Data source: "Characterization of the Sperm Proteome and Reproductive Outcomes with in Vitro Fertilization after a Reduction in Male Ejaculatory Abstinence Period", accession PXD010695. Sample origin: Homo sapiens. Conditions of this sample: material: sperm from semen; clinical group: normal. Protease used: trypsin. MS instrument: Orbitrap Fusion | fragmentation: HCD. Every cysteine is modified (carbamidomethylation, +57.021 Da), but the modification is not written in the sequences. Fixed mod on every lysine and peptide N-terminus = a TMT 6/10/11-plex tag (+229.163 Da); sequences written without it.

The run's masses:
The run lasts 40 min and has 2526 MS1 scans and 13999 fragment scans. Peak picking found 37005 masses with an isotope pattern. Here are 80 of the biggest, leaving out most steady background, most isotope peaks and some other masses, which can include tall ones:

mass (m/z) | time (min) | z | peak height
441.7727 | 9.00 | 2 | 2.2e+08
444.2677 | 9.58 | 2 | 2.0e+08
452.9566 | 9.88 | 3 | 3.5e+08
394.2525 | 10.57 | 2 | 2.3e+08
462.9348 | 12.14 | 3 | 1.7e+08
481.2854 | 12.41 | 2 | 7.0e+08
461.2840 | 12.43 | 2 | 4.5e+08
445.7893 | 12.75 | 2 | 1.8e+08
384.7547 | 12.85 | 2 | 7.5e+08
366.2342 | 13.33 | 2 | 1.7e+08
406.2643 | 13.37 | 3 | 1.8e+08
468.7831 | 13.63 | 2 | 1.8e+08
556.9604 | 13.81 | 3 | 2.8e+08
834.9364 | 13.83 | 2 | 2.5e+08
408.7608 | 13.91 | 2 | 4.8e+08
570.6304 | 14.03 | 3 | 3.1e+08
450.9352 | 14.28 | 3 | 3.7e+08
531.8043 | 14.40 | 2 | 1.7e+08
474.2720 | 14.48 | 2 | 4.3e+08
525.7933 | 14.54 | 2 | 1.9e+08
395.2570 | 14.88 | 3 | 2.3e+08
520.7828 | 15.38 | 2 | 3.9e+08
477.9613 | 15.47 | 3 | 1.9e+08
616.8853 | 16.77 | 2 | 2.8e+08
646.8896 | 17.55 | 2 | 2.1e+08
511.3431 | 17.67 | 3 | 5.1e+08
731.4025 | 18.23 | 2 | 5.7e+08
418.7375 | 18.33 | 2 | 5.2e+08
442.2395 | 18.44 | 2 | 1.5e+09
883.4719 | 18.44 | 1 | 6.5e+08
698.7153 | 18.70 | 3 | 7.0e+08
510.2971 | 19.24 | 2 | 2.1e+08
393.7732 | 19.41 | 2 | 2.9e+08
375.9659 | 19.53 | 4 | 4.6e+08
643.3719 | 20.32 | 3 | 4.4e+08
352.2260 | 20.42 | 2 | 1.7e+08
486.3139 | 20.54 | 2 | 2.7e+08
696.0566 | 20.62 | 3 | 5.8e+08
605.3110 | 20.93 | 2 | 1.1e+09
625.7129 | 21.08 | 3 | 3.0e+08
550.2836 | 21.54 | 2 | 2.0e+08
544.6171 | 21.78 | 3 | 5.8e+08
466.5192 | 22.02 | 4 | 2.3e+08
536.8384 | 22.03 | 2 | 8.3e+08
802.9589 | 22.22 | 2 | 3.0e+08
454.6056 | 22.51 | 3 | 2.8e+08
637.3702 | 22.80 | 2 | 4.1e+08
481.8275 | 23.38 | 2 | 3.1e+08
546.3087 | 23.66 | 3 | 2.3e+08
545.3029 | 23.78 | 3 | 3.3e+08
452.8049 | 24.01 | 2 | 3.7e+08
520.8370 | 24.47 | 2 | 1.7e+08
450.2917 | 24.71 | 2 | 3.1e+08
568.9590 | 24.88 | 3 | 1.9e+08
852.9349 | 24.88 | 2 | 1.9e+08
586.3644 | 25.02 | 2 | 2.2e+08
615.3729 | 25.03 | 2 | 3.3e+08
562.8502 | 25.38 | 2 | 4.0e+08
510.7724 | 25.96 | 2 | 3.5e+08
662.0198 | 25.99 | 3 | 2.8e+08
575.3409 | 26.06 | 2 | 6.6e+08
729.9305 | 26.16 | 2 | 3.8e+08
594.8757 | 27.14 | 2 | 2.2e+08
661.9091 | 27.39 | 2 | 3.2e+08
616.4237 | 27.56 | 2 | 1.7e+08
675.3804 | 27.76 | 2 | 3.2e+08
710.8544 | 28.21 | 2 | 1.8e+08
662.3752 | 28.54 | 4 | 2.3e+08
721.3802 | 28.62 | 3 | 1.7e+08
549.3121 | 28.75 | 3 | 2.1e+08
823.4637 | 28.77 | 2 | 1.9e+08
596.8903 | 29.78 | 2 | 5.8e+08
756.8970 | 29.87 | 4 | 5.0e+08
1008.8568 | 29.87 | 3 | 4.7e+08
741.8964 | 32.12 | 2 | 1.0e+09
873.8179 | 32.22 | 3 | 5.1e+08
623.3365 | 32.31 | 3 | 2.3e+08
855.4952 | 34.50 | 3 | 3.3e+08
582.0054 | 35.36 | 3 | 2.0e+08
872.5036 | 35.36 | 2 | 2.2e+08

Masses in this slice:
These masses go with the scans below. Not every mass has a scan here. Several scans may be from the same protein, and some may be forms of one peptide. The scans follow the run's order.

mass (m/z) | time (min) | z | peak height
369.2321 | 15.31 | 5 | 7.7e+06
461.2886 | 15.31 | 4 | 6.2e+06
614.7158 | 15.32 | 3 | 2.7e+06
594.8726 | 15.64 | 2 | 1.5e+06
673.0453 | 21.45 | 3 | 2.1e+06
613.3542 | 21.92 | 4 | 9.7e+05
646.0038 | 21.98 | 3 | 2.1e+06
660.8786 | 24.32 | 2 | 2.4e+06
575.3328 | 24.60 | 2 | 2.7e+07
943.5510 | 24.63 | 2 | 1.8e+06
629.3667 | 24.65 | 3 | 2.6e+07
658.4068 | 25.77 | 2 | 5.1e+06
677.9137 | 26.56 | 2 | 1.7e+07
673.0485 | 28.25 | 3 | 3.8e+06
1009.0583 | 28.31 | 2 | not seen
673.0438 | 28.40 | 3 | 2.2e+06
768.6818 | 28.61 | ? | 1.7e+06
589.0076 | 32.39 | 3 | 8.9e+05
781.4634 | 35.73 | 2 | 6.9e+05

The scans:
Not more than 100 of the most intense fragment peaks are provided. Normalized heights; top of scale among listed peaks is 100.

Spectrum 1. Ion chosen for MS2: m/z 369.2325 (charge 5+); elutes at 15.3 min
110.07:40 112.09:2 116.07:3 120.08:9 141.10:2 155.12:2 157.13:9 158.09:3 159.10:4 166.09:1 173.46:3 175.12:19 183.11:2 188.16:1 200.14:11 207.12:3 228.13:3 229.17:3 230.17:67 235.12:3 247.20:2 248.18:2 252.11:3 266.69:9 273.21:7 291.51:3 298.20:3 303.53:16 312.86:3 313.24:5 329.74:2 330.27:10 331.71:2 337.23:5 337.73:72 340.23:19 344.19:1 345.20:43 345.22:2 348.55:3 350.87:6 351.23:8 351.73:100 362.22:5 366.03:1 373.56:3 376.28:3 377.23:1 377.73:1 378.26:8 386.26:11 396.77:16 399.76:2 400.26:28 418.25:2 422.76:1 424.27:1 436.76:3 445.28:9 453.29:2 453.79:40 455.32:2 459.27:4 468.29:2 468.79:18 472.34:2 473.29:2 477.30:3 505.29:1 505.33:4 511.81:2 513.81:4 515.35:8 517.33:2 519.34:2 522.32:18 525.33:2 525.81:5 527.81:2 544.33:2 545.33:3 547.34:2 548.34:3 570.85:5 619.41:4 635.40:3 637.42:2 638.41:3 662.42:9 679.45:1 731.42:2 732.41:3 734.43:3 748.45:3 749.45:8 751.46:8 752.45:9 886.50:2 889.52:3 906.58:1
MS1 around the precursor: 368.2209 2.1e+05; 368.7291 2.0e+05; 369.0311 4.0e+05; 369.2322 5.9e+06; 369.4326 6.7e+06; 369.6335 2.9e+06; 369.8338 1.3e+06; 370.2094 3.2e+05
First choice: DKPHNIFKR
P(correct): 0.99
Fragment matches: 110.07: immonium H, 112.09: immonium R-NH3, 120.08: immonium F, 158.09: y(1)-NH3, 175.12: y(1), 200.14: int NI-CO, 207.12: int PH-CO, 228.13: int NI, 230.17: tag ion, 235.12: int PH, 252.11: int HN, 266.69: y(2)++, 312.86: b(4)+++, 331.71: y(3)-NH3++, 340.23: y(3)++, 345.20: b(1), 348.55: y(6)+++, 350.87: b(5)+++, 351.73: b(2)++, 396.77: y(4)++, 400.26: b(3)++, 445.28: y(5)-NH3++, 453.79: y(5)++, 455.32: int KP, 468.79: b(4)++, 505.33: int FK, 513.81: y(6)-NH3++, 515.35: y(2)-NH3, 522.32: y(6)++, 525.81: b(5)++, 570.85: y(7)++, 662.42: y(3)-NH3, 679.45: y(3), 906.58: y(5)

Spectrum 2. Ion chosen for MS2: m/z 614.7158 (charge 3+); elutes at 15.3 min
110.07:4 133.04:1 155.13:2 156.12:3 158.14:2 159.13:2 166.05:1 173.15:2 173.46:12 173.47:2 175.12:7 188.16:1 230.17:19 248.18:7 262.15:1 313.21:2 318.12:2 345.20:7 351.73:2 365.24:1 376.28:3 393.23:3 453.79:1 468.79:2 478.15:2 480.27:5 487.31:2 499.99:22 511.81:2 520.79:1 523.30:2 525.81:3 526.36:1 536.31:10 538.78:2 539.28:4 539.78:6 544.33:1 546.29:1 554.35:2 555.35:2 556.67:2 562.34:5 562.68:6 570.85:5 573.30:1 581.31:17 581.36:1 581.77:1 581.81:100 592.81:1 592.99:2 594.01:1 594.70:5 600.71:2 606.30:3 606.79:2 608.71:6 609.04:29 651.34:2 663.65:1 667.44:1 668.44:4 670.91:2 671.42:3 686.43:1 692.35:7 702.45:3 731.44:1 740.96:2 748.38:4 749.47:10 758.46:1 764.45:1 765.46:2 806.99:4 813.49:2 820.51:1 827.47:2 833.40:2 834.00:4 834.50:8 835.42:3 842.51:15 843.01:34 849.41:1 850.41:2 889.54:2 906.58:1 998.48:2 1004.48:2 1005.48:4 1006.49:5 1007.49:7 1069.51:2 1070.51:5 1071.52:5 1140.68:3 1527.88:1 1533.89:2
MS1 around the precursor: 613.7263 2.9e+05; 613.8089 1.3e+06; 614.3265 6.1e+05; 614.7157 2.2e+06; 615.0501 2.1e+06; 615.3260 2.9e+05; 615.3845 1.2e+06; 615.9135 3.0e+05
Same neutral mass as scan 1, at another charge and at about the same time. The peaks in common include scan 1's b(1), b(2)++, b(4)++, b(5)++, y(1), y(5), y(5)++ and y(7)++.
First choice: DKPHNIFKR
P(correct): 0.98
Fragment matches: 110.07: immonium H, 175.12: y(1), 230.17: tag ion, 345.20: b(1), 351.73: b(2)++, 453.79: y(5)++, 468.79: b(4)++, 499.99: y(8)+++, 525.81: b(5)++, 570.85: y(7)++, 608.71: parent-H2O+++, 609.04: parent-NH3+++, 702.45: b(2), 740.96: y(8)-NH3++, 749.47: y(8)++, 889.54: y(5)-NH3, 906.58: y(5), 1140.68: y(7)

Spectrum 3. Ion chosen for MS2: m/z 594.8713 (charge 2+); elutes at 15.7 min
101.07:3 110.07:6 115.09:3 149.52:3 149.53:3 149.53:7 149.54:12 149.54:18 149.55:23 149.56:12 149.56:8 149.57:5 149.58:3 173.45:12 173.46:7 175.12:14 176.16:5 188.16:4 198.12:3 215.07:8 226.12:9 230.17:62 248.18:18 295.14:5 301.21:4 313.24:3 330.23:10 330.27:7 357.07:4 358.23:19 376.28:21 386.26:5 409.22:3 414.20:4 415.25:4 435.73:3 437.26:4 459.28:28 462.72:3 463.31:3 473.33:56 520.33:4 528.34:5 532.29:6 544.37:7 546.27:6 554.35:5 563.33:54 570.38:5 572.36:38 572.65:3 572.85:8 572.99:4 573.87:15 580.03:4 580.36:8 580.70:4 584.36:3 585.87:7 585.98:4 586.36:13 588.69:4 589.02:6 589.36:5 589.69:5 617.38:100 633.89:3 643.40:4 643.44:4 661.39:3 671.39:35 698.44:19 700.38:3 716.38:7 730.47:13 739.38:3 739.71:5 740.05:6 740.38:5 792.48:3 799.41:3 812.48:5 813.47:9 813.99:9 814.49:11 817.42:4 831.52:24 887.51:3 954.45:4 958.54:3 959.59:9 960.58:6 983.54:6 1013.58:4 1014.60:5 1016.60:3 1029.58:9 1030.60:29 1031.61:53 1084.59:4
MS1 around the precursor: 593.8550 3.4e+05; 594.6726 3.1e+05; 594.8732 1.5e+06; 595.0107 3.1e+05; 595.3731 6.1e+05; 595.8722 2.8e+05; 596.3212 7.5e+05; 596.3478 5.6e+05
First choice: QTLPGSK
P(correct): 0.99
Fragment matches: 101.07: immonium Q, 230.17: tag ion, 330.23: a(1), 358.23: b(1), 376.28: y(1), 459.28: b(2), 463.31: y(2), 520.33: y(3), 544.37: a(3), 554.35: b(3)-H2O, 572.36: b(3), 585.87: parent-H2O++, 586.36: parent-NH3++, 617.38: y(4), 730.47: y(5), 813.47: b(6), 814.49: y(6)-NH3, 831.52: y(6)

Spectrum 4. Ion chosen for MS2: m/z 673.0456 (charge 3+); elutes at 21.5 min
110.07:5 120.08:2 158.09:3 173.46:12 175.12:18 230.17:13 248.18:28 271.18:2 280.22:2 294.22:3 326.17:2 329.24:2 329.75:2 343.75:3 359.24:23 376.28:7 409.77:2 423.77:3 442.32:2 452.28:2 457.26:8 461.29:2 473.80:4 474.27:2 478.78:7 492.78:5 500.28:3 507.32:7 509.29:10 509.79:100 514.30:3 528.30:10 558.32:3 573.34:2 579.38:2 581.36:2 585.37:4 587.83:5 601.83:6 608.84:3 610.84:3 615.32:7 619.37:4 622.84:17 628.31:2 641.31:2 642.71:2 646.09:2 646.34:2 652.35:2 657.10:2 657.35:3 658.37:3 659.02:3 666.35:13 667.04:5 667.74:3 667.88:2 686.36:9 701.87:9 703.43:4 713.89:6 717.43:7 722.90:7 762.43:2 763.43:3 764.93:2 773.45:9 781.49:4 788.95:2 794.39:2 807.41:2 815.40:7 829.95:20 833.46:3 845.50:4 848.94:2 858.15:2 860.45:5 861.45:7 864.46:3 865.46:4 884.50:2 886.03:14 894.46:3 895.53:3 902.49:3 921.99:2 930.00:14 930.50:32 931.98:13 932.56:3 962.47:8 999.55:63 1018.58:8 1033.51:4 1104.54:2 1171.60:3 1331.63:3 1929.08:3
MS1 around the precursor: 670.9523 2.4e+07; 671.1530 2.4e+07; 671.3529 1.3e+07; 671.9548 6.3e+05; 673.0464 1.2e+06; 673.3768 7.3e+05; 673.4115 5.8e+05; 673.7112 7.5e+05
First choice: KVCGDPEVTVDALR
P(correct): 0.99
Fragment matches: 158.09: y(1)-NH3, 175.12: y(1), 230.17: tag ion, 271.18: y(2)-NH3, 294.22: b(1)++, 326.17: int PEV, 343.75: b(2)++, 359.24: y(3), 423.77: b(3)++, 452.28: b(4)++, 474.27: y(4), 500.28: y(9)++, 509.79: b(5)++, 558.32: b(6)++, 573.34: y(5), 622.84: b(7)++, 641.31: int PEVTVD, 667.04: parent-H2O+++, 713.89: b(9)-H2O++, 722.90: b(9)++, 763.43: b(10)-H2O++, 773.45: y(7), 829.95: b(11)++, 865.46: b(12)++, 902.49: y(8), 999.55: y(9), 1018.58: b(5), 1171.60: y(11), 1331.63: y(12)

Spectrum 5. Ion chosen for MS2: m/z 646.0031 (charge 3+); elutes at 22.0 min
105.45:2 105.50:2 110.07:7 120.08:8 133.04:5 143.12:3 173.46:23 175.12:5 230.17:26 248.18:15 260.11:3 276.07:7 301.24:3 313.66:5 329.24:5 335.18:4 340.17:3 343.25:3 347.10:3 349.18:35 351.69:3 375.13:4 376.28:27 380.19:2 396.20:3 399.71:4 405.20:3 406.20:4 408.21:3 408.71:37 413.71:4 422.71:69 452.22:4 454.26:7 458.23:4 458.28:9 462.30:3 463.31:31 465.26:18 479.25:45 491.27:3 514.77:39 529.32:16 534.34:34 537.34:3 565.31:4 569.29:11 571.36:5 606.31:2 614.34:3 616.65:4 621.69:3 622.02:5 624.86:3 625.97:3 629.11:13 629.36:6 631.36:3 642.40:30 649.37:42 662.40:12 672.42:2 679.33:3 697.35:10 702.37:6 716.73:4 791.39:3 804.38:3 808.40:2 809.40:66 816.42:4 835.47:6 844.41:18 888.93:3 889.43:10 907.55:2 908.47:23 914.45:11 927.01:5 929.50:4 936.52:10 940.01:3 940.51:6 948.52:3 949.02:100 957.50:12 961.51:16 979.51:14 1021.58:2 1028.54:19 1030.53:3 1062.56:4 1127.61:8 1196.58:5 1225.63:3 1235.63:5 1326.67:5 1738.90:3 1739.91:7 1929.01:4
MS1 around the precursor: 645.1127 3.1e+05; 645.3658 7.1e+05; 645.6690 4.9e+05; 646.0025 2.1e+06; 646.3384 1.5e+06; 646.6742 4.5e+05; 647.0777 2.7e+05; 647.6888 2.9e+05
First choice: SHDGAFLAVCDASK
P(correct): 0.99
Fragment matches: 110.07: immonium H, 120.08: immonium F, 133.04: immonium C(cam), 230.17: tag ion, 260.11: int VC, 276.07: int CD, 313.66: b(4)++, 340.17: b(5)-H2O++, 347.10: int CDA, 349.18: b(5)++, 375.13: int VCD, 376.28: y(1), 396.20: y(5)-H2O++, 405.20: y(5)++, 413.71: b(6)-H2O++, 422.71: b(6)++, 454.26: b(2), 463.31: y(2), 479.25: b(7)++, 514.77: b(8)++, 534.34: y(3), 569.29: b(3), 631.36: y(4)-H2O, 649.37: y(4), 679.33: b(5)-H2O, 697.35: b(5), 791.39: y(5)-H2O, 809.40: y(5), 816.42: a(6), 844.41: b(6), 908.47: y(6), 929.50: a(7), 957.50: b(7), 979.51: y(7), 1028.54: b(8), 1127.61: b(9)

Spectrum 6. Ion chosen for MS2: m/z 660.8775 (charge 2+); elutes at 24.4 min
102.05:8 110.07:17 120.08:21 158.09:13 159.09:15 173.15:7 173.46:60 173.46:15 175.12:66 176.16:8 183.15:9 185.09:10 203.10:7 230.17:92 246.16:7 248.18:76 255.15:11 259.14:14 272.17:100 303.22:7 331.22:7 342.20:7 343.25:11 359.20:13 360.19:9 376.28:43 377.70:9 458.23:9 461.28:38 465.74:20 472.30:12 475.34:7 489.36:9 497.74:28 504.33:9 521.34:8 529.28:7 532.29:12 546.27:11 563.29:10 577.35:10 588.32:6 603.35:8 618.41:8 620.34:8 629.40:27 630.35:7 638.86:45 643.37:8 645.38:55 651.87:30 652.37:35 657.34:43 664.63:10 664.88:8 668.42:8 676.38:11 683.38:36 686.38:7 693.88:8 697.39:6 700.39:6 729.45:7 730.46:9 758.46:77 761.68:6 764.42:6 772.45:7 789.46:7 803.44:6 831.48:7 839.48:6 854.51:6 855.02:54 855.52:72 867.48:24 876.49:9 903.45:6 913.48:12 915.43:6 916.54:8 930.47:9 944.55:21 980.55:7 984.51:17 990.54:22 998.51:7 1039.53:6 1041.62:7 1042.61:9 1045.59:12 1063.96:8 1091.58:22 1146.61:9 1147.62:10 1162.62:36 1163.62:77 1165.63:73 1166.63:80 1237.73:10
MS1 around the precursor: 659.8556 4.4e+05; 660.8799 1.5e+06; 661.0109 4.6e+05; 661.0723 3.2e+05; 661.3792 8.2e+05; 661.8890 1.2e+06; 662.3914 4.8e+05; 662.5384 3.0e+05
First choice: TNSLIWTTR
P(correct): 0.99
Fragment matches: 158.09: y(1)-NH3, 159.09: immonium W, 175.12: y(1), 230.17: tag ion, 259.14: y(2)-NH3, 303.22: a(1), 331.22: b(1), 359.20: y(3)-H2O, 360.19: y(3)-NH3, 532.29: b(3), 546.27: y(4)-NH3, 563.29: y(4), 645.38: b(4), 651.87: parent-H2O++, 652.37: parent-NH3++, 676.38: y(5), 730.46: a(5), 758.46: b(5), 772.45: y(6)-NH3, 789.46: y(6), 876.49: y(7), 944.55: b(6), 990.54: y(8), 1045.59: b(7)

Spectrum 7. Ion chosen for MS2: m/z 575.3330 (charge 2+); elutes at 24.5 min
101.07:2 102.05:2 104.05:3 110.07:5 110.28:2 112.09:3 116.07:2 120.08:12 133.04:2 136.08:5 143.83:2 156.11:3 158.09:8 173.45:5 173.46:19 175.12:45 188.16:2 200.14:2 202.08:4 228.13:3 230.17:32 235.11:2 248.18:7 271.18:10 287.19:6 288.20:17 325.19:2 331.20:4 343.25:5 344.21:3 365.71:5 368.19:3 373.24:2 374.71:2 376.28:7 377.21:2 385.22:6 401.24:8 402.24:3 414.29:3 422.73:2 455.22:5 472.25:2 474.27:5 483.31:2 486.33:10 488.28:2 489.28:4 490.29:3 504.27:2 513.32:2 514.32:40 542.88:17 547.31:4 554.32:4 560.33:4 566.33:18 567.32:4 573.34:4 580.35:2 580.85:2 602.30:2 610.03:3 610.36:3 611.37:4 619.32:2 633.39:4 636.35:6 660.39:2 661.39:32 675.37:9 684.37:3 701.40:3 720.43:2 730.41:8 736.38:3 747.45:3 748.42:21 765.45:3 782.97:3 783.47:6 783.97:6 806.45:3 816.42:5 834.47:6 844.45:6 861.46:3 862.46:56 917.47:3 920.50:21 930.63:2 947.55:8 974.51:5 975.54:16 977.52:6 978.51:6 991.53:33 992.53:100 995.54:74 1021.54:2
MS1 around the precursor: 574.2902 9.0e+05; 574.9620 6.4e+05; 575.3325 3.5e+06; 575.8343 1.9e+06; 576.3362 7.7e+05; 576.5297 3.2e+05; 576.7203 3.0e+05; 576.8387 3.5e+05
First choice: GGGIFSNLR
P(correct): 0.99
Fragment matches: 112.09: immonium R-NH3, 120.08: immonium F, 158.09: y(1)-NH3, 175.12: y(1), 228.13: int GGI, 230.17: tag ion, 271.18: y(2)-NH3, 287.19: b(1), 288.20: y(2), 344.21: b(2), 373.24: a(3), 385.22: y(3)-NH3, 401.24: b(3), 402.24: y(3), 472.25: y(4)-NH3, 486.33: a(4), 489.28: y(4), 514.32: b(4), 566.33: parent-H2O++, 619.32: y(5)-NH3, 633.39: a(5), 636.35: y(5), 661.39: b(5), 730.41: b(6)-H2O, 748.42: b(6), 806.45: y(7), 834.47: a(7), 844.45: b(7)-H2O, 862.46: b(7), 947.55: a(8), 975.54: b(8)

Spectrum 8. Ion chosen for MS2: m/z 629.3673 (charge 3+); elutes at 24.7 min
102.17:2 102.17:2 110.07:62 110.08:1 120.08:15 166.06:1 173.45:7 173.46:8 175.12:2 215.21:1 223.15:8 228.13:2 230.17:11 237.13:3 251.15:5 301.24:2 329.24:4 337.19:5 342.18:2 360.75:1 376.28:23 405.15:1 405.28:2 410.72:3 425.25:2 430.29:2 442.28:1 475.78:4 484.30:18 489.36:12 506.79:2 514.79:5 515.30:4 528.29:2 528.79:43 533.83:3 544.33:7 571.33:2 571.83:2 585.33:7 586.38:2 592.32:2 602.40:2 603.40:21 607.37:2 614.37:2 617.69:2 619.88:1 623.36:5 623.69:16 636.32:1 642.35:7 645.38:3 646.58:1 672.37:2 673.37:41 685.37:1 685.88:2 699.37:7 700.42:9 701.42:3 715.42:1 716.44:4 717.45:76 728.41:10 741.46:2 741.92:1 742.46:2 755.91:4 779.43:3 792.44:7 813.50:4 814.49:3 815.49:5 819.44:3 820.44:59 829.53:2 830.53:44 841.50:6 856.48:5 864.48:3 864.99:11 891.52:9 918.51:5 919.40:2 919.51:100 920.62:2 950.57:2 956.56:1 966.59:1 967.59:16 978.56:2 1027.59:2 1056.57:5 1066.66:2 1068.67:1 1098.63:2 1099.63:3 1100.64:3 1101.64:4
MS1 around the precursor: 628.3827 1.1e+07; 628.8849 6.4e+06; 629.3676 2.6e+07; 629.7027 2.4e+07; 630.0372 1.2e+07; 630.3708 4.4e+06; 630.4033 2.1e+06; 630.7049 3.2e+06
First choice: VTNEFVHINNLK
P(correct): 0.99
Fragment matches: 110.07: immonium H, 120.08: immonium F, 223.15: int HI-CO, 228.13: int IN, 230.17: tag ion, 237.13: int VH, 251.15: int HI, 301.24: a(1), 329.24: b(1), 342.18: int INN, 376.28: y(1), 430.29: b(2), 475.78: y(6)-NH3++, 484.30: y(6)++, 489.36: y(2), 528.79: b(7)++, 533.83: y(7)++, 544.33: b(3), 585.33: b(8)++, 586.38: y(3)-NH3, 603.40: y(3), 607.37: y(8)++, 623.36: parent-H2O+++, 623.69: parent-NH3+++, 642.35: b(9)++, 645.38: a(4), 673.37: b(4), 699.37: b(10)++, 700.42: y(4)-NH3, 717.45: y(4), 755.91: b(11)++, 779.43: y(11)++, 792.44: a(5), 813.50: y(5)-NH3, 820.44: b(5), 830.53: y(5), 891.52: a(6), 919.51: b(6), 950.57: y(6)-NH3, 967.59: y(6), 1056.57: b(7), 1066.66: y(7)
Likely also present: AVDSLVPIGR/2 at m/z 628.38, with 175.12: y(1), 442.28: y(4), 515.30: b(3), 715.42: b(5), 741.46: y(7), 814.49: b(6)

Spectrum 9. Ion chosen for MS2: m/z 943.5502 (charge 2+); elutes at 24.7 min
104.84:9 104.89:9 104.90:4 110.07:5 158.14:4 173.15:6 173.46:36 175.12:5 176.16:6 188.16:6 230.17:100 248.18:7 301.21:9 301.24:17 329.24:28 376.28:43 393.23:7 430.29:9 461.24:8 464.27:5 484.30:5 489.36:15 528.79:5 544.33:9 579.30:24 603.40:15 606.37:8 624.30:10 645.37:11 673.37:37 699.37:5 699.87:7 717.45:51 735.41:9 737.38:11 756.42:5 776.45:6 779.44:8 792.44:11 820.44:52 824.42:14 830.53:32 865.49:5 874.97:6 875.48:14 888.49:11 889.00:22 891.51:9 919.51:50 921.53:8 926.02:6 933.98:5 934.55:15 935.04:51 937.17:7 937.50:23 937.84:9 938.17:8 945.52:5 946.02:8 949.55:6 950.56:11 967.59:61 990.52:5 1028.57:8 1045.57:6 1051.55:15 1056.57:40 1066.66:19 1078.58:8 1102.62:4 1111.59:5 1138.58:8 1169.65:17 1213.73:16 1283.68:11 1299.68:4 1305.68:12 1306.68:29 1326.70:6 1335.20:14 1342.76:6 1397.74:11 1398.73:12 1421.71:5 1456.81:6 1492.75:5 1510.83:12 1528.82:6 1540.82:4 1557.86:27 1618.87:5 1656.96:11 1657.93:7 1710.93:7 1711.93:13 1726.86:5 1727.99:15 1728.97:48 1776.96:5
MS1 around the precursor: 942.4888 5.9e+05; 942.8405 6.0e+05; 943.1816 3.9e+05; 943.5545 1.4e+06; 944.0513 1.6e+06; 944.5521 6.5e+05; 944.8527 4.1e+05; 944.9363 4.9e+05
The same neutral mass as scan 8, at another charge and at about the same time. Recurring here: that scan's y(2), y(3), y(4), y(5), y(6), y(6)++, y(7) and y(11)++.
First choice: VTNEFVHINNLK
P(correct): 0.99
Fragment matches: 110.07: immonium H, 230.17: tag ion, 301.24: a(1), 329.24: b(1), 376.28: y(1), 430.29: b(2), 484.30: y(6)++, 489.36: y(2), 528.79: b(7)++, 544.33: b(3), 603.40: y(3), 645.37: a(4), 673.37: b(4), 699.37: b(10)++, 699.87: b(10)++ 13C, 717.45: y(4), 779.44: y(11)++, 792.44: a(5), 820.44: b(5), 830.53: y(5), 891.51: a(6), 919.51: b(6), 934.55: parent-H2O++, 935.04: parent-NH3++, 950.56: y(6)-NH3, 967.59: y(6), 1028.57: a(7), 1056.57: b(7), 1066.66: y(7), 1169.65: b(8), 1213.73: y(8), 1283.68: b(9), 1342.76: y(9), 1397.74: b(10), 1456.81: y(10), 1510.83: b(11), 1540.82: y(11)-NH3, 1557.86: y(11)

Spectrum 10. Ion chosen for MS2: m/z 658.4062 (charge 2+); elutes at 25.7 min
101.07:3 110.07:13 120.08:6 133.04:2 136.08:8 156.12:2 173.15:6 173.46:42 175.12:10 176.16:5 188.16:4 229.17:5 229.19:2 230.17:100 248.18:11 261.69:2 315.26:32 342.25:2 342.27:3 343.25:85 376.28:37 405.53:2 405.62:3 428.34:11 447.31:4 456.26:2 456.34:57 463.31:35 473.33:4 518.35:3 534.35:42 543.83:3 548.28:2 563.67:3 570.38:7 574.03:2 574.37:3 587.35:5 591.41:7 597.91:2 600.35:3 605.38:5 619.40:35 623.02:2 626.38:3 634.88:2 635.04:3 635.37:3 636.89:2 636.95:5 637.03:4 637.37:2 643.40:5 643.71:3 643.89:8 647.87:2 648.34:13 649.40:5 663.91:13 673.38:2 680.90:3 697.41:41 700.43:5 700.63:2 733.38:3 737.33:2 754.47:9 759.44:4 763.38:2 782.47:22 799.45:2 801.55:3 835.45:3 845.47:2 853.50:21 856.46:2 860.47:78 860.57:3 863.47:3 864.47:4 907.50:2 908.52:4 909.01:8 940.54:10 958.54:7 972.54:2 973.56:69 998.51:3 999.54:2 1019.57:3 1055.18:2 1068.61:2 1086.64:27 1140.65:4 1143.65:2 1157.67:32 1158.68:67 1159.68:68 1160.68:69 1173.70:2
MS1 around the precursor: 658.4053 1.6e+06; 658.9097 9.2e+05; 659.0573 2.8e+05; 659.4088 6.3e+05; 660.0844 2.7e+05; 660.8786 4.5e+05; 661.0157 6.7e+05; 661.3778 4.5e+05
First choice: LIYYASK
P(correct): 0.99
Fragment matches: 136.08: immonium Y, 230.17: tag ion, 315.26: a(1), 343.25: b(1), 376.28: y(1), 428.34: a(2), 456.34: b(2), 463.31: y(2), 534.35: y(3), 591.41: a(3), 619.40: b(3), 649.40: parent-H2O++, 697.41: y(4), 754.47: a(4), 782.47: b(4), 853.50: b(5), 860.47: y(5), 940.54: b(6), 973.56: y(6)

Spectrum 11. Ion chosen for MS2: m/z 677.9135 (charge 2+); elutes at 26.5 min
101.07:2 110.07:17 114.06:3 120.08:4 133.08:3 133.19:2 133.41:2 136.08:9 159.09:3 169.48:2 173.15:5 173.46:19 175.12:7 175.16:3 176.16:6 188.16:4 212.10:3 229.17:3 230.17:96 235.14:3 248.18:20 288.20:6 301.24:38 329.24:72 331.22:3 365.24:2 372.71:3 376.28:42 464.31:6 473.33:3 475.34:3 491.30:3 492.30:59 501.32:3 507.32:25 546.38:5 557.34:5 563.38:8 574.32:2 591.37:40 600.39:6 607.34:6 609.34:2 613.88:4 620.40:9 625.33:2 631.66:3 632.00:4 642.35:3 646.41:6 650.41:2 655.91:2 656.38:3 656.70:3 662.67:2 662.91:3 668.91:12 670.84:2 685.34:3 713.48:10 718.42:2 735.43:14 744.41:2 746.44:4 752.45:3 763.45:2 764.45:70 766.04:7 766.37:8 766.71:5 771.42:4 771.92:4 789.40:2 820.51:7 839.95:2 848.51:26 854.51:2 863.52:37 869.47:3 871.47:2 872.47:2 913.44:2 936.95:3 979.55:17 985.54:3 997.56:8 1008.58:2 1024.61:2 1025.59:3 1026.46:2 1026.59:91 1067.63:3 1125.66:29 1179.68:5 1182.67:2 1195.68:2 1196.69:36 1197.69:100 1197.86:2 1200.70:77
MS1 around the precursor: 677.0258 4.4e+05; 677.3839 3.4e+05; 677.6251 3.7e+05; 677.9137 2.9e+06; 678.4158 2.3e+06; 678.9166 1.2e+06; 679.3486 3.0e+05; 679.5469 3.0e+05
First choice: VYVSGLMK
P(correct): 0.99
Fragment matches: 136.08: immonium Y, 230.17: tag ion, 301.24: a(1), 329.24: b(1), 376.28: y(1), 464.31: a(2), 492.30: b(2), 507.32: y(2), 563.38: a(3), 591.37: b(3), 620.40: y(3), 668.91: parent-H2O++, 735.43: b(5), 746.44: y(5)-H2O, 764.45: y(5), 820.51: a(6), 848.51: b(6), 863.52: y(6), 979.55: b(7), 1008.58: y(7)-H2O, 1026.59: y(7)

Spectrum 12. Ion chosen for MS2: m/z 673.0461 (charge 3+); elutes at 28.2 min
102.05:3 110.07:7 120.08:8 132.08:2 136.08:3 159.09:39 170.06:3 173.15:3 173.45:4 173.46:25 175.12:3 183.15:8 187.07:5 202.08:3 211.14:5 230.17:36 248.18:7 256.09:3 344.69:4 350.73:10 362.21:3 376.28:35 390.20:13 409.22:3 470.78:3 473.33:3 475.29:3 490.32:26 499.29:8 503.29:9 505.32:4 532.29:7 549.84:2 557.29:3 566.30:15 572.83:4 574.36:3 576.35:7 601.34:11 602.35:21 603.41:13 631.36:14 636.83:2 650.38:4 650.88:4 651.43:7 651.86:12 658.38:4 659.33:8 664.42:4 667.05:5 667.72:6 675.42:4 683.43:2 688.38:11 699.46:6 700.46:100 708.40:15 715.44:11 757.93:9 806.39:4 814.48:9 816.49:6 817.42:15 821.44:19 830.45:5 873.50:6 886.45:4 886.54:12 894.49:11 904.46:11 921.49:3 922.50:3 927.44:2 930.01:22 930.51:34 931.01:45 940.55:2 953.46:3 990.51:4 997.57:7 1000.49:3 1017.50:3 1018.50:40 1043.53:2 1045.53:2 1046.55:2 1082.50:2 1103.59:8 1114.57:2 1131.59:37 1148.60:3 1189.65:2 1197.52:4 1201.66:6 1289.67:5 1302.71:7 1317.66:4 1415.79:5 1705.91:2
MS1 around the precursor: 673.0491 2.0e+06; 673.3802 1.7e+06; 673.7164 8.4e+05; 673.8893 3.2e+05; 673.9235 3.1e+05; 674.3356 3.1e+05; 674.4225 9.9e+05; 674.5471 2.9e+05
First choice: TSNVGESNLWPLNK
P(correct): 0.90
Fragment matches: 102.05: immonium E, 159.09: immonium W, 183.15: int PL-CO, 187.07: int GE, 202.08: int SN, 211.14: int PL, 230.17: tag ion, 350.73: y(4)++, 376.28: y(1), 490.32: y(2), 532.29: b(3), 603.41: y(3), 631.36: b(4), 683.43: y(4)-NH3, 688.38: b(5), 700.46: y(4), 817.42: b(6), 886.45: b(7)-H2O, 886.54: y(5), 904.46: b(7), 990.51: a(8), 1000.49: b(8)-H2O, 1018.50: b(8), 1103.59: a(9), 1114.57: b(9)-NH3, 1131.59: b(9), 1289.67: a(10), 1317.66: b(10)

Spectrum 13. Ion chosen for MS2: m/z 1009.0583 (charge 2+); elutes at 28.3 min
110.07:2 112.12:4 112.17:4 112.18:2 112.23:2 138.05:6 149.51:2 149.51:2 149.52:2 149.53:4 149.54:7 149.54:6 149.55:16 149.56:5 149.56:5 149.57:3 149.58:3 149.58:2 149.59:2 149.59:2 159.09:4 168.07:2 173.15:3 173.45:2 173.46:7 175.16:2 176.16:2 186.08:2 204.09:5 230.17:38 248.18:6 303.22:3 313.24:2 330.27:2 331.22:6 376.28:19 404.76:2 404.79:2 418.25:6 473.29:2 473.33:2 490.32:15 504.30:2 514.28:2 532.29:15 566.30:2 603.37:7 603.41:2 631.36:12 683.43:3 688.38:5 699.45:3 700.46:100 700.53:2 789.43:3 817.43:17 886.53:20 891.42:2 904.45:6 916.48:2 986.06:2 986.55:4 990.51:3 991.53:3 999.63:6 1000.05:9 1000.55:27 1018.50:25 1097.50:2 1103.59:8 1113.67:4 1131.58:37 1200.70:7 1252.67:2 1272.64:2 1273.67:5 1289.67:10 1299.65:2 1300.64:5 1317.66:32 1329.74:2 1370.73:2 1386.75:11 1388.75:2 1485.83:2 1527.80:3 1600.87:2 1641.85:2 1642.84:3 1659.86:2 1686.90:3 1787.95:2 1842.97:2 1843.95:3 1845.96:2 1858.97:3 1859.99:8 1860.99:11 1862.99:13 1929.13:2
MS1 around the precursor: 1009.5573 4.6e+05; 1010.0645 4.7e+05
Same neutral mass as scan 12, in a different charge state and at about the same time. Shared peaks include that scan's b(8), b(9), b(10), y(1), y(2), y(3), y(4) and y(5).
First choice: TSNVGESNLWPLNK
P(correct): 0.99
Fragment matches: 159.09: immonium W, 230.17: tag ion, 303.22: a(1), 331.22: b(1), 376.28: y(1), 418.25: b(2), 473.29: y(2)-NH3, 490.32: y(2), 504.30: a(3), 514.28: b(3)-H2O, 532.29: b(3), 603.37: a(4), 603.41: y(3), 631.36: b(4), 683.43: y(4)-NH3, 688.38: b(5), 700.46: y(4), 789.43: a(6), 817.43: b(6), 886.53: y(5), 904.45: b(7), 990.51: a(8), 999.63: y(6), 1000.05: parent-H2O++, 1000.55: parent-NH3++, 1018.50: b(8), 1103.59: a(9), 1131.58: b(9), 1200.70: y(8), 1289.67: a(10), 1299.65: b(10)-H2O, 1300.64: b(10)-NH3, 1317.66: b(10), 1329.74: y(9), 1386.75: y(10), 1485.83: y(11), 1527.80: b(12), 1641.85: b(13), 1642.84: b(13) 13C, 1686.90: y(13)

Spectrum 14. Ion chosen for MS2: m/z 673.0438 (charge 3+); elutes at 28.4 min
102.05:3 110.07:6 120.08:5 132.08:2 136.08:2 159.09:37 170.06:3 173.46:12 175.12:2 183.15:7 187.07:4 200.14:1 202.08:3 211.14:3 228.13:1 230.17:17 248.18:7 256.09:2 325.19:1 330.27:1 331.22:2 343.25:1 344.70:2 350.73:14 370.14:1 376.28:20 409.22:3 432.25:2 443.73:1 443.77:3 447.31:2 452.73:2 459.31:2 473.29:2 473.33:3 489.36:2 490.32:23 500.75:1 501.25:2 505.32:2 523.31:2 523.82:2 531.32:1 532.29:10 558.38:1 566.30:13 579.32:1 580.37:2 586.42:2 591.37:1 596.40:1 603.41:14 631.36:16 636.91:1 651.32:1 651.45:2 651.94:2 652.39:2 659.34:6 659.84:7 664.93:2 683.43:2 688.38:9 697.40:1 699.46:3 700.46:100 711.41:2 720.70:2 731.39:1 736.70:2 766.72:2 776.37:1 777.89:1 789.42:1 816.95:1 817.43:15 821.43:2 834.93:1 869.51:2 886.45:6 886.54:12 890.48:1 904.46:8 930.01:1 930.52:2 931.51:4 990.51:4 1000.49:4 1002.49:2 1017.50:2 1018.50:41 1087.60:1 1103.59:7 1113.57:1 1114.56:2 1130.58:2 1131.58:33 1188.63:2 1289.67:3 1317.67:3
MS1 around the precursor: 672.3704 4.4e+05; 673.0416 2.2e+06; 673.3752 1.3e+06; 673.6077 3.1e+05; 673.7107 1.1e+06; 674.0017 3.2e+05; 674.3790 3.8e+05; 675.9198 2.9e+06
Same precursor as scan 12 and at about the same time. Shared peaks include scan 12's b(9), b(10), y(1), y(2), y(3), y(4), y(4)++ and y(5).
First choice: TSNVGESNLWPLNK
P(correct): 0.99
Fragment matches: 102.05: immonium E, 159.09: immonium W, 183.15: int PL-CO, 187.07: int GE, 200.14: int NL-CO, 202.08: int SN, 211.14: int PL, 228.13: int NL, 230.17: tag ion, 325.19: int PLN, 331.22: b(1), 350.73: y(4)++, 376.28: y(1), 443.77: y(5)++, 473.29: y(2)-NH3, 490.32: y(2), 501.25: int SNLW, 532.29: b(3), 603.41: y(3), 631.36: b(4), 683.43: y(4)-NH3, 688.38: b(5), 700.46: y(4), 817.43: b(6), 869.51: y(5)-NH3, 886.45: b(7)-H2O, 886.54: y(5), 904.46: b(7), 990.51: a(8), 1000.49: b(8)-H2O, 1018.50: b(8), 1103.59: a(9), 1113.57: b(9)-H2O, 1114.56: b(9)-NH3, 1131.58: b(9), 1289.67: a(10), 1317.67: b(10)

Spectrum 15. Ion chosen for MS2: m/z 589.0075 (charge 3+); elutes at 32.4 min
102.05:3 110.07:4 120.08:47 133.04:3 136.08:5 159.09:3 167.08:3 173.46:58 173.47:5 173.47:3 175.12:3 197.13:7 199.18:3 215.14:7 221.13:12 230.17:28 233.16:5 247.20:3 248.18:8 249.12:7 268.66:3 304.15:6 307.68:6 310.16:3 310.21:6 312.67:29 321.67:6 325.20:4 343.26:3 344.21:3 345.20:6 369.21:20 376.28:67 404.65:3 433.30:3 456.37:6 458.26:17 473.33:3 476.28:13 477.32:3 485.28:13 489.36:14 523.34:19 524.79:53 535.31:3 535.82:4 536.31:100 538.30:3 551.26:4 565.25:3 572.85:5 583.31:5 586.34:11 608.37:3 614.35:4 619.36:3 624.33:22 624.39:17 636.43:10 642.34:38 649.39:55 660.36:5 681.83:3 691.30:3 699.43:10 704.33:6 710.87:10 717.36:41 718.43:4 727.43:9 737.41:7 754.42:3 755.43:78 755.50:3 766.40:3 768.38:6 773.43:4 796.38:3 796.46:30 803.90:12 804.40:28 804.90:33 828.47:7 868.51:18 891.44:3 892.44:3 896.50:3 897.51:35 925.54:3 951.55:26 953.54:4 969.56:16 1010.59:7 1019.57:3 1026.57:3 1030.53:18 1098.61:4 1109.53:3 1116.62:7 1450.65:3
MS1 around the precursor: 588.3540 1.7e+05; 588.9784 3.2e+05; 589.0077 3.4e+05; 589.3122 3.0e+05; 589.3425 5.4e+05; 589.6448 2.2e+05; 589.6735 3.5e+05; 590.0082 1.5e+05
First choice: NNPSLITFLCK
P(correct): 0.99
Fragment matches: 120.08: immonium F, 133.04: immonium C(cam), 197.13: int IT-H2O, 215.14: int IT, 221.13: int TF-CO, 230.17: tag ion, 249.12: int TF, 268.66: y(2)++, 325.20: y(3)++, 344.21: b(1), 376.28: y(1), 458.26: b(2), 536.31: y(2), 614.35: a(4), 624.33: b(4)-H2O, 642.34: b(4), 649.39: y(3), 727.43: a(5), 737.41: b(5)-H2O, 755.43: b(5), 796.46: y(4), 868.51: b(6), 897.51: y(5), 951.55: b(7)-H2O, 969.56: b(7), 1010.59: y(6), 1098.61: b(8)-H2O, 1116.62: b(8)
Likely also present: LNELESDLTFK/3 at m/z 589.67, with 523.34: y(2), 586.34: b(3), 624.39: y(3), 699.43: b(4), 828.47: b(5), 1030.53: b(7)

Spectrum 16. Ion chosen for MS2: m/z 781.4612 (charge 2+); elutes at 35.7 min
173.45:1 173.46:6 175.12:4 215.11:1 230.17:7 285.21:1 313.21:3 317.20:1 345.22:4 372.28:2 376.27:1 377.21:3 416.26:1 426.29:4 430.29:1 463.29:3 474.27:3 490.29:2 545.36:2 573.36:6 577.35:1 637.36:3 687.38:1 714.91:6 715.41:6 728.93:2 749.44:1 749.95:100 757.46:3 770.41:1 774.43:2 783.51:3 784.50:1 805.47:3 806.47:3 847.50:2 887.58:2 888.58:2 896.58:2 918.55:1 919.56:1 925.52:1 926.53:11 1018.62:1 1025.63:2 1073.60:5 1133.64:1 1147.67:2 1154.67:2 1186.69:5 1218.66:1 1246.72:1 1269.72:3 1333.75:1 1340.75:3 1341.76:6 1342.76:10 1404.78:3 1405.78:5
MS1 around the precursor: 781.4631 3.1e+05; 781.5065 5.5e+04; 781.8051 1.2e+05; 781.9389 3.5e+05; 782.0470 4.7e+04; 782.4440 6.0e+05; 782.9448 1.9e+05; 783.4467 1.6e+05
First choice: SLFLDLVELQR
P(correct): 0.90
Fragment matches: 175.12: y(1), 230.17: tag ion, 317.20: b(1), 416.26: y(3), 430.29: b(2), 577.35: b(3), 757.46: y(6), 805.47: b(5), 806.47: b(5) 13C, 918.55: b(6)

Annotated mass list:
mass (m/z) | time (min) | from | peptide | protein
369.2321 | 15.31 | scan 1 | DKPHNIFKR | DNAJB1
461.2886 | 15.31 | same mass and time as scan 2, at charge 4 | DKPHNIFKR | DNAJB1
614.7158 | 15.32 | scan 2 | DKPHNIFKR | DNAJB1
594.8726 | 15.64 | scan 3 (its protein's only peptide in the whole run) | QTLPGSK | NAPRT (rests on one peptide)
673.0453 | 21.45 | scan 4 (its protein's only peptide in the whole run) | KVCGDPEVTVDALR | HECTD3 (rests on one peptide)
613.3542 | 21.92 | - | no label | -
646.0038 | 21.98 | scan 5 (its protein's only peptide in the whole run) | SHDGAFLAVCDASK | WDR1 (rests on one peptide)
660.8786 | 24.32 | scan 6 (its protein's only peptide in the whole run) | TNSLIWTTR | CATSPERG (rests on one peptide)
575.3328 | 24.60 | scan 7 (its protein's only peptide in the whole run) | GGGIFSNLR | CD177 (rests on one peptide)
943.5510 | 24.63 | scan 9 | VTNEFVHINNLK | PPP6C
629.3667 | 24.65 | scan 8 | VTNEFVHINNLK | PPP6C
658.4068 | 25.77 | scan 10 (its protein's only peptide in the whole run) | LIYYASK | MROH2B (rests on one peptide)
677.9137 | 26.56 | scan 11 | VYVSGLMK | APMAP
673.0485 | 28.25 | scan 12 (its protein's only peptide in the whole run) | TSNVGESNLWPLNK | CCDC81 (rests on one peptide)
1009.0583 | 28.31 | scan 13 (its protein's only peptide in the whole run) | TSNVGESNLWPLNK | CCDC81 (rests on one peptide)
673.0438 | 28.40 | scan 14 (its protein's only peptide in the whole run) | TSNVGESNLWPLNK | CCDC81 (rests on one peptide)
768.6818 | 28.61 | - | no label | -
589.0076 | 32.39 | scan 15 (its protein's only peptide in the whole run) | NNPSLITFLCK | IFIH1 (rests on one peptide)
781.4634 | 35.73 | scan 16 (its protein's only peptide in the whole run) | SLFLDLVELQR | ACOX3 (rests on one peptide)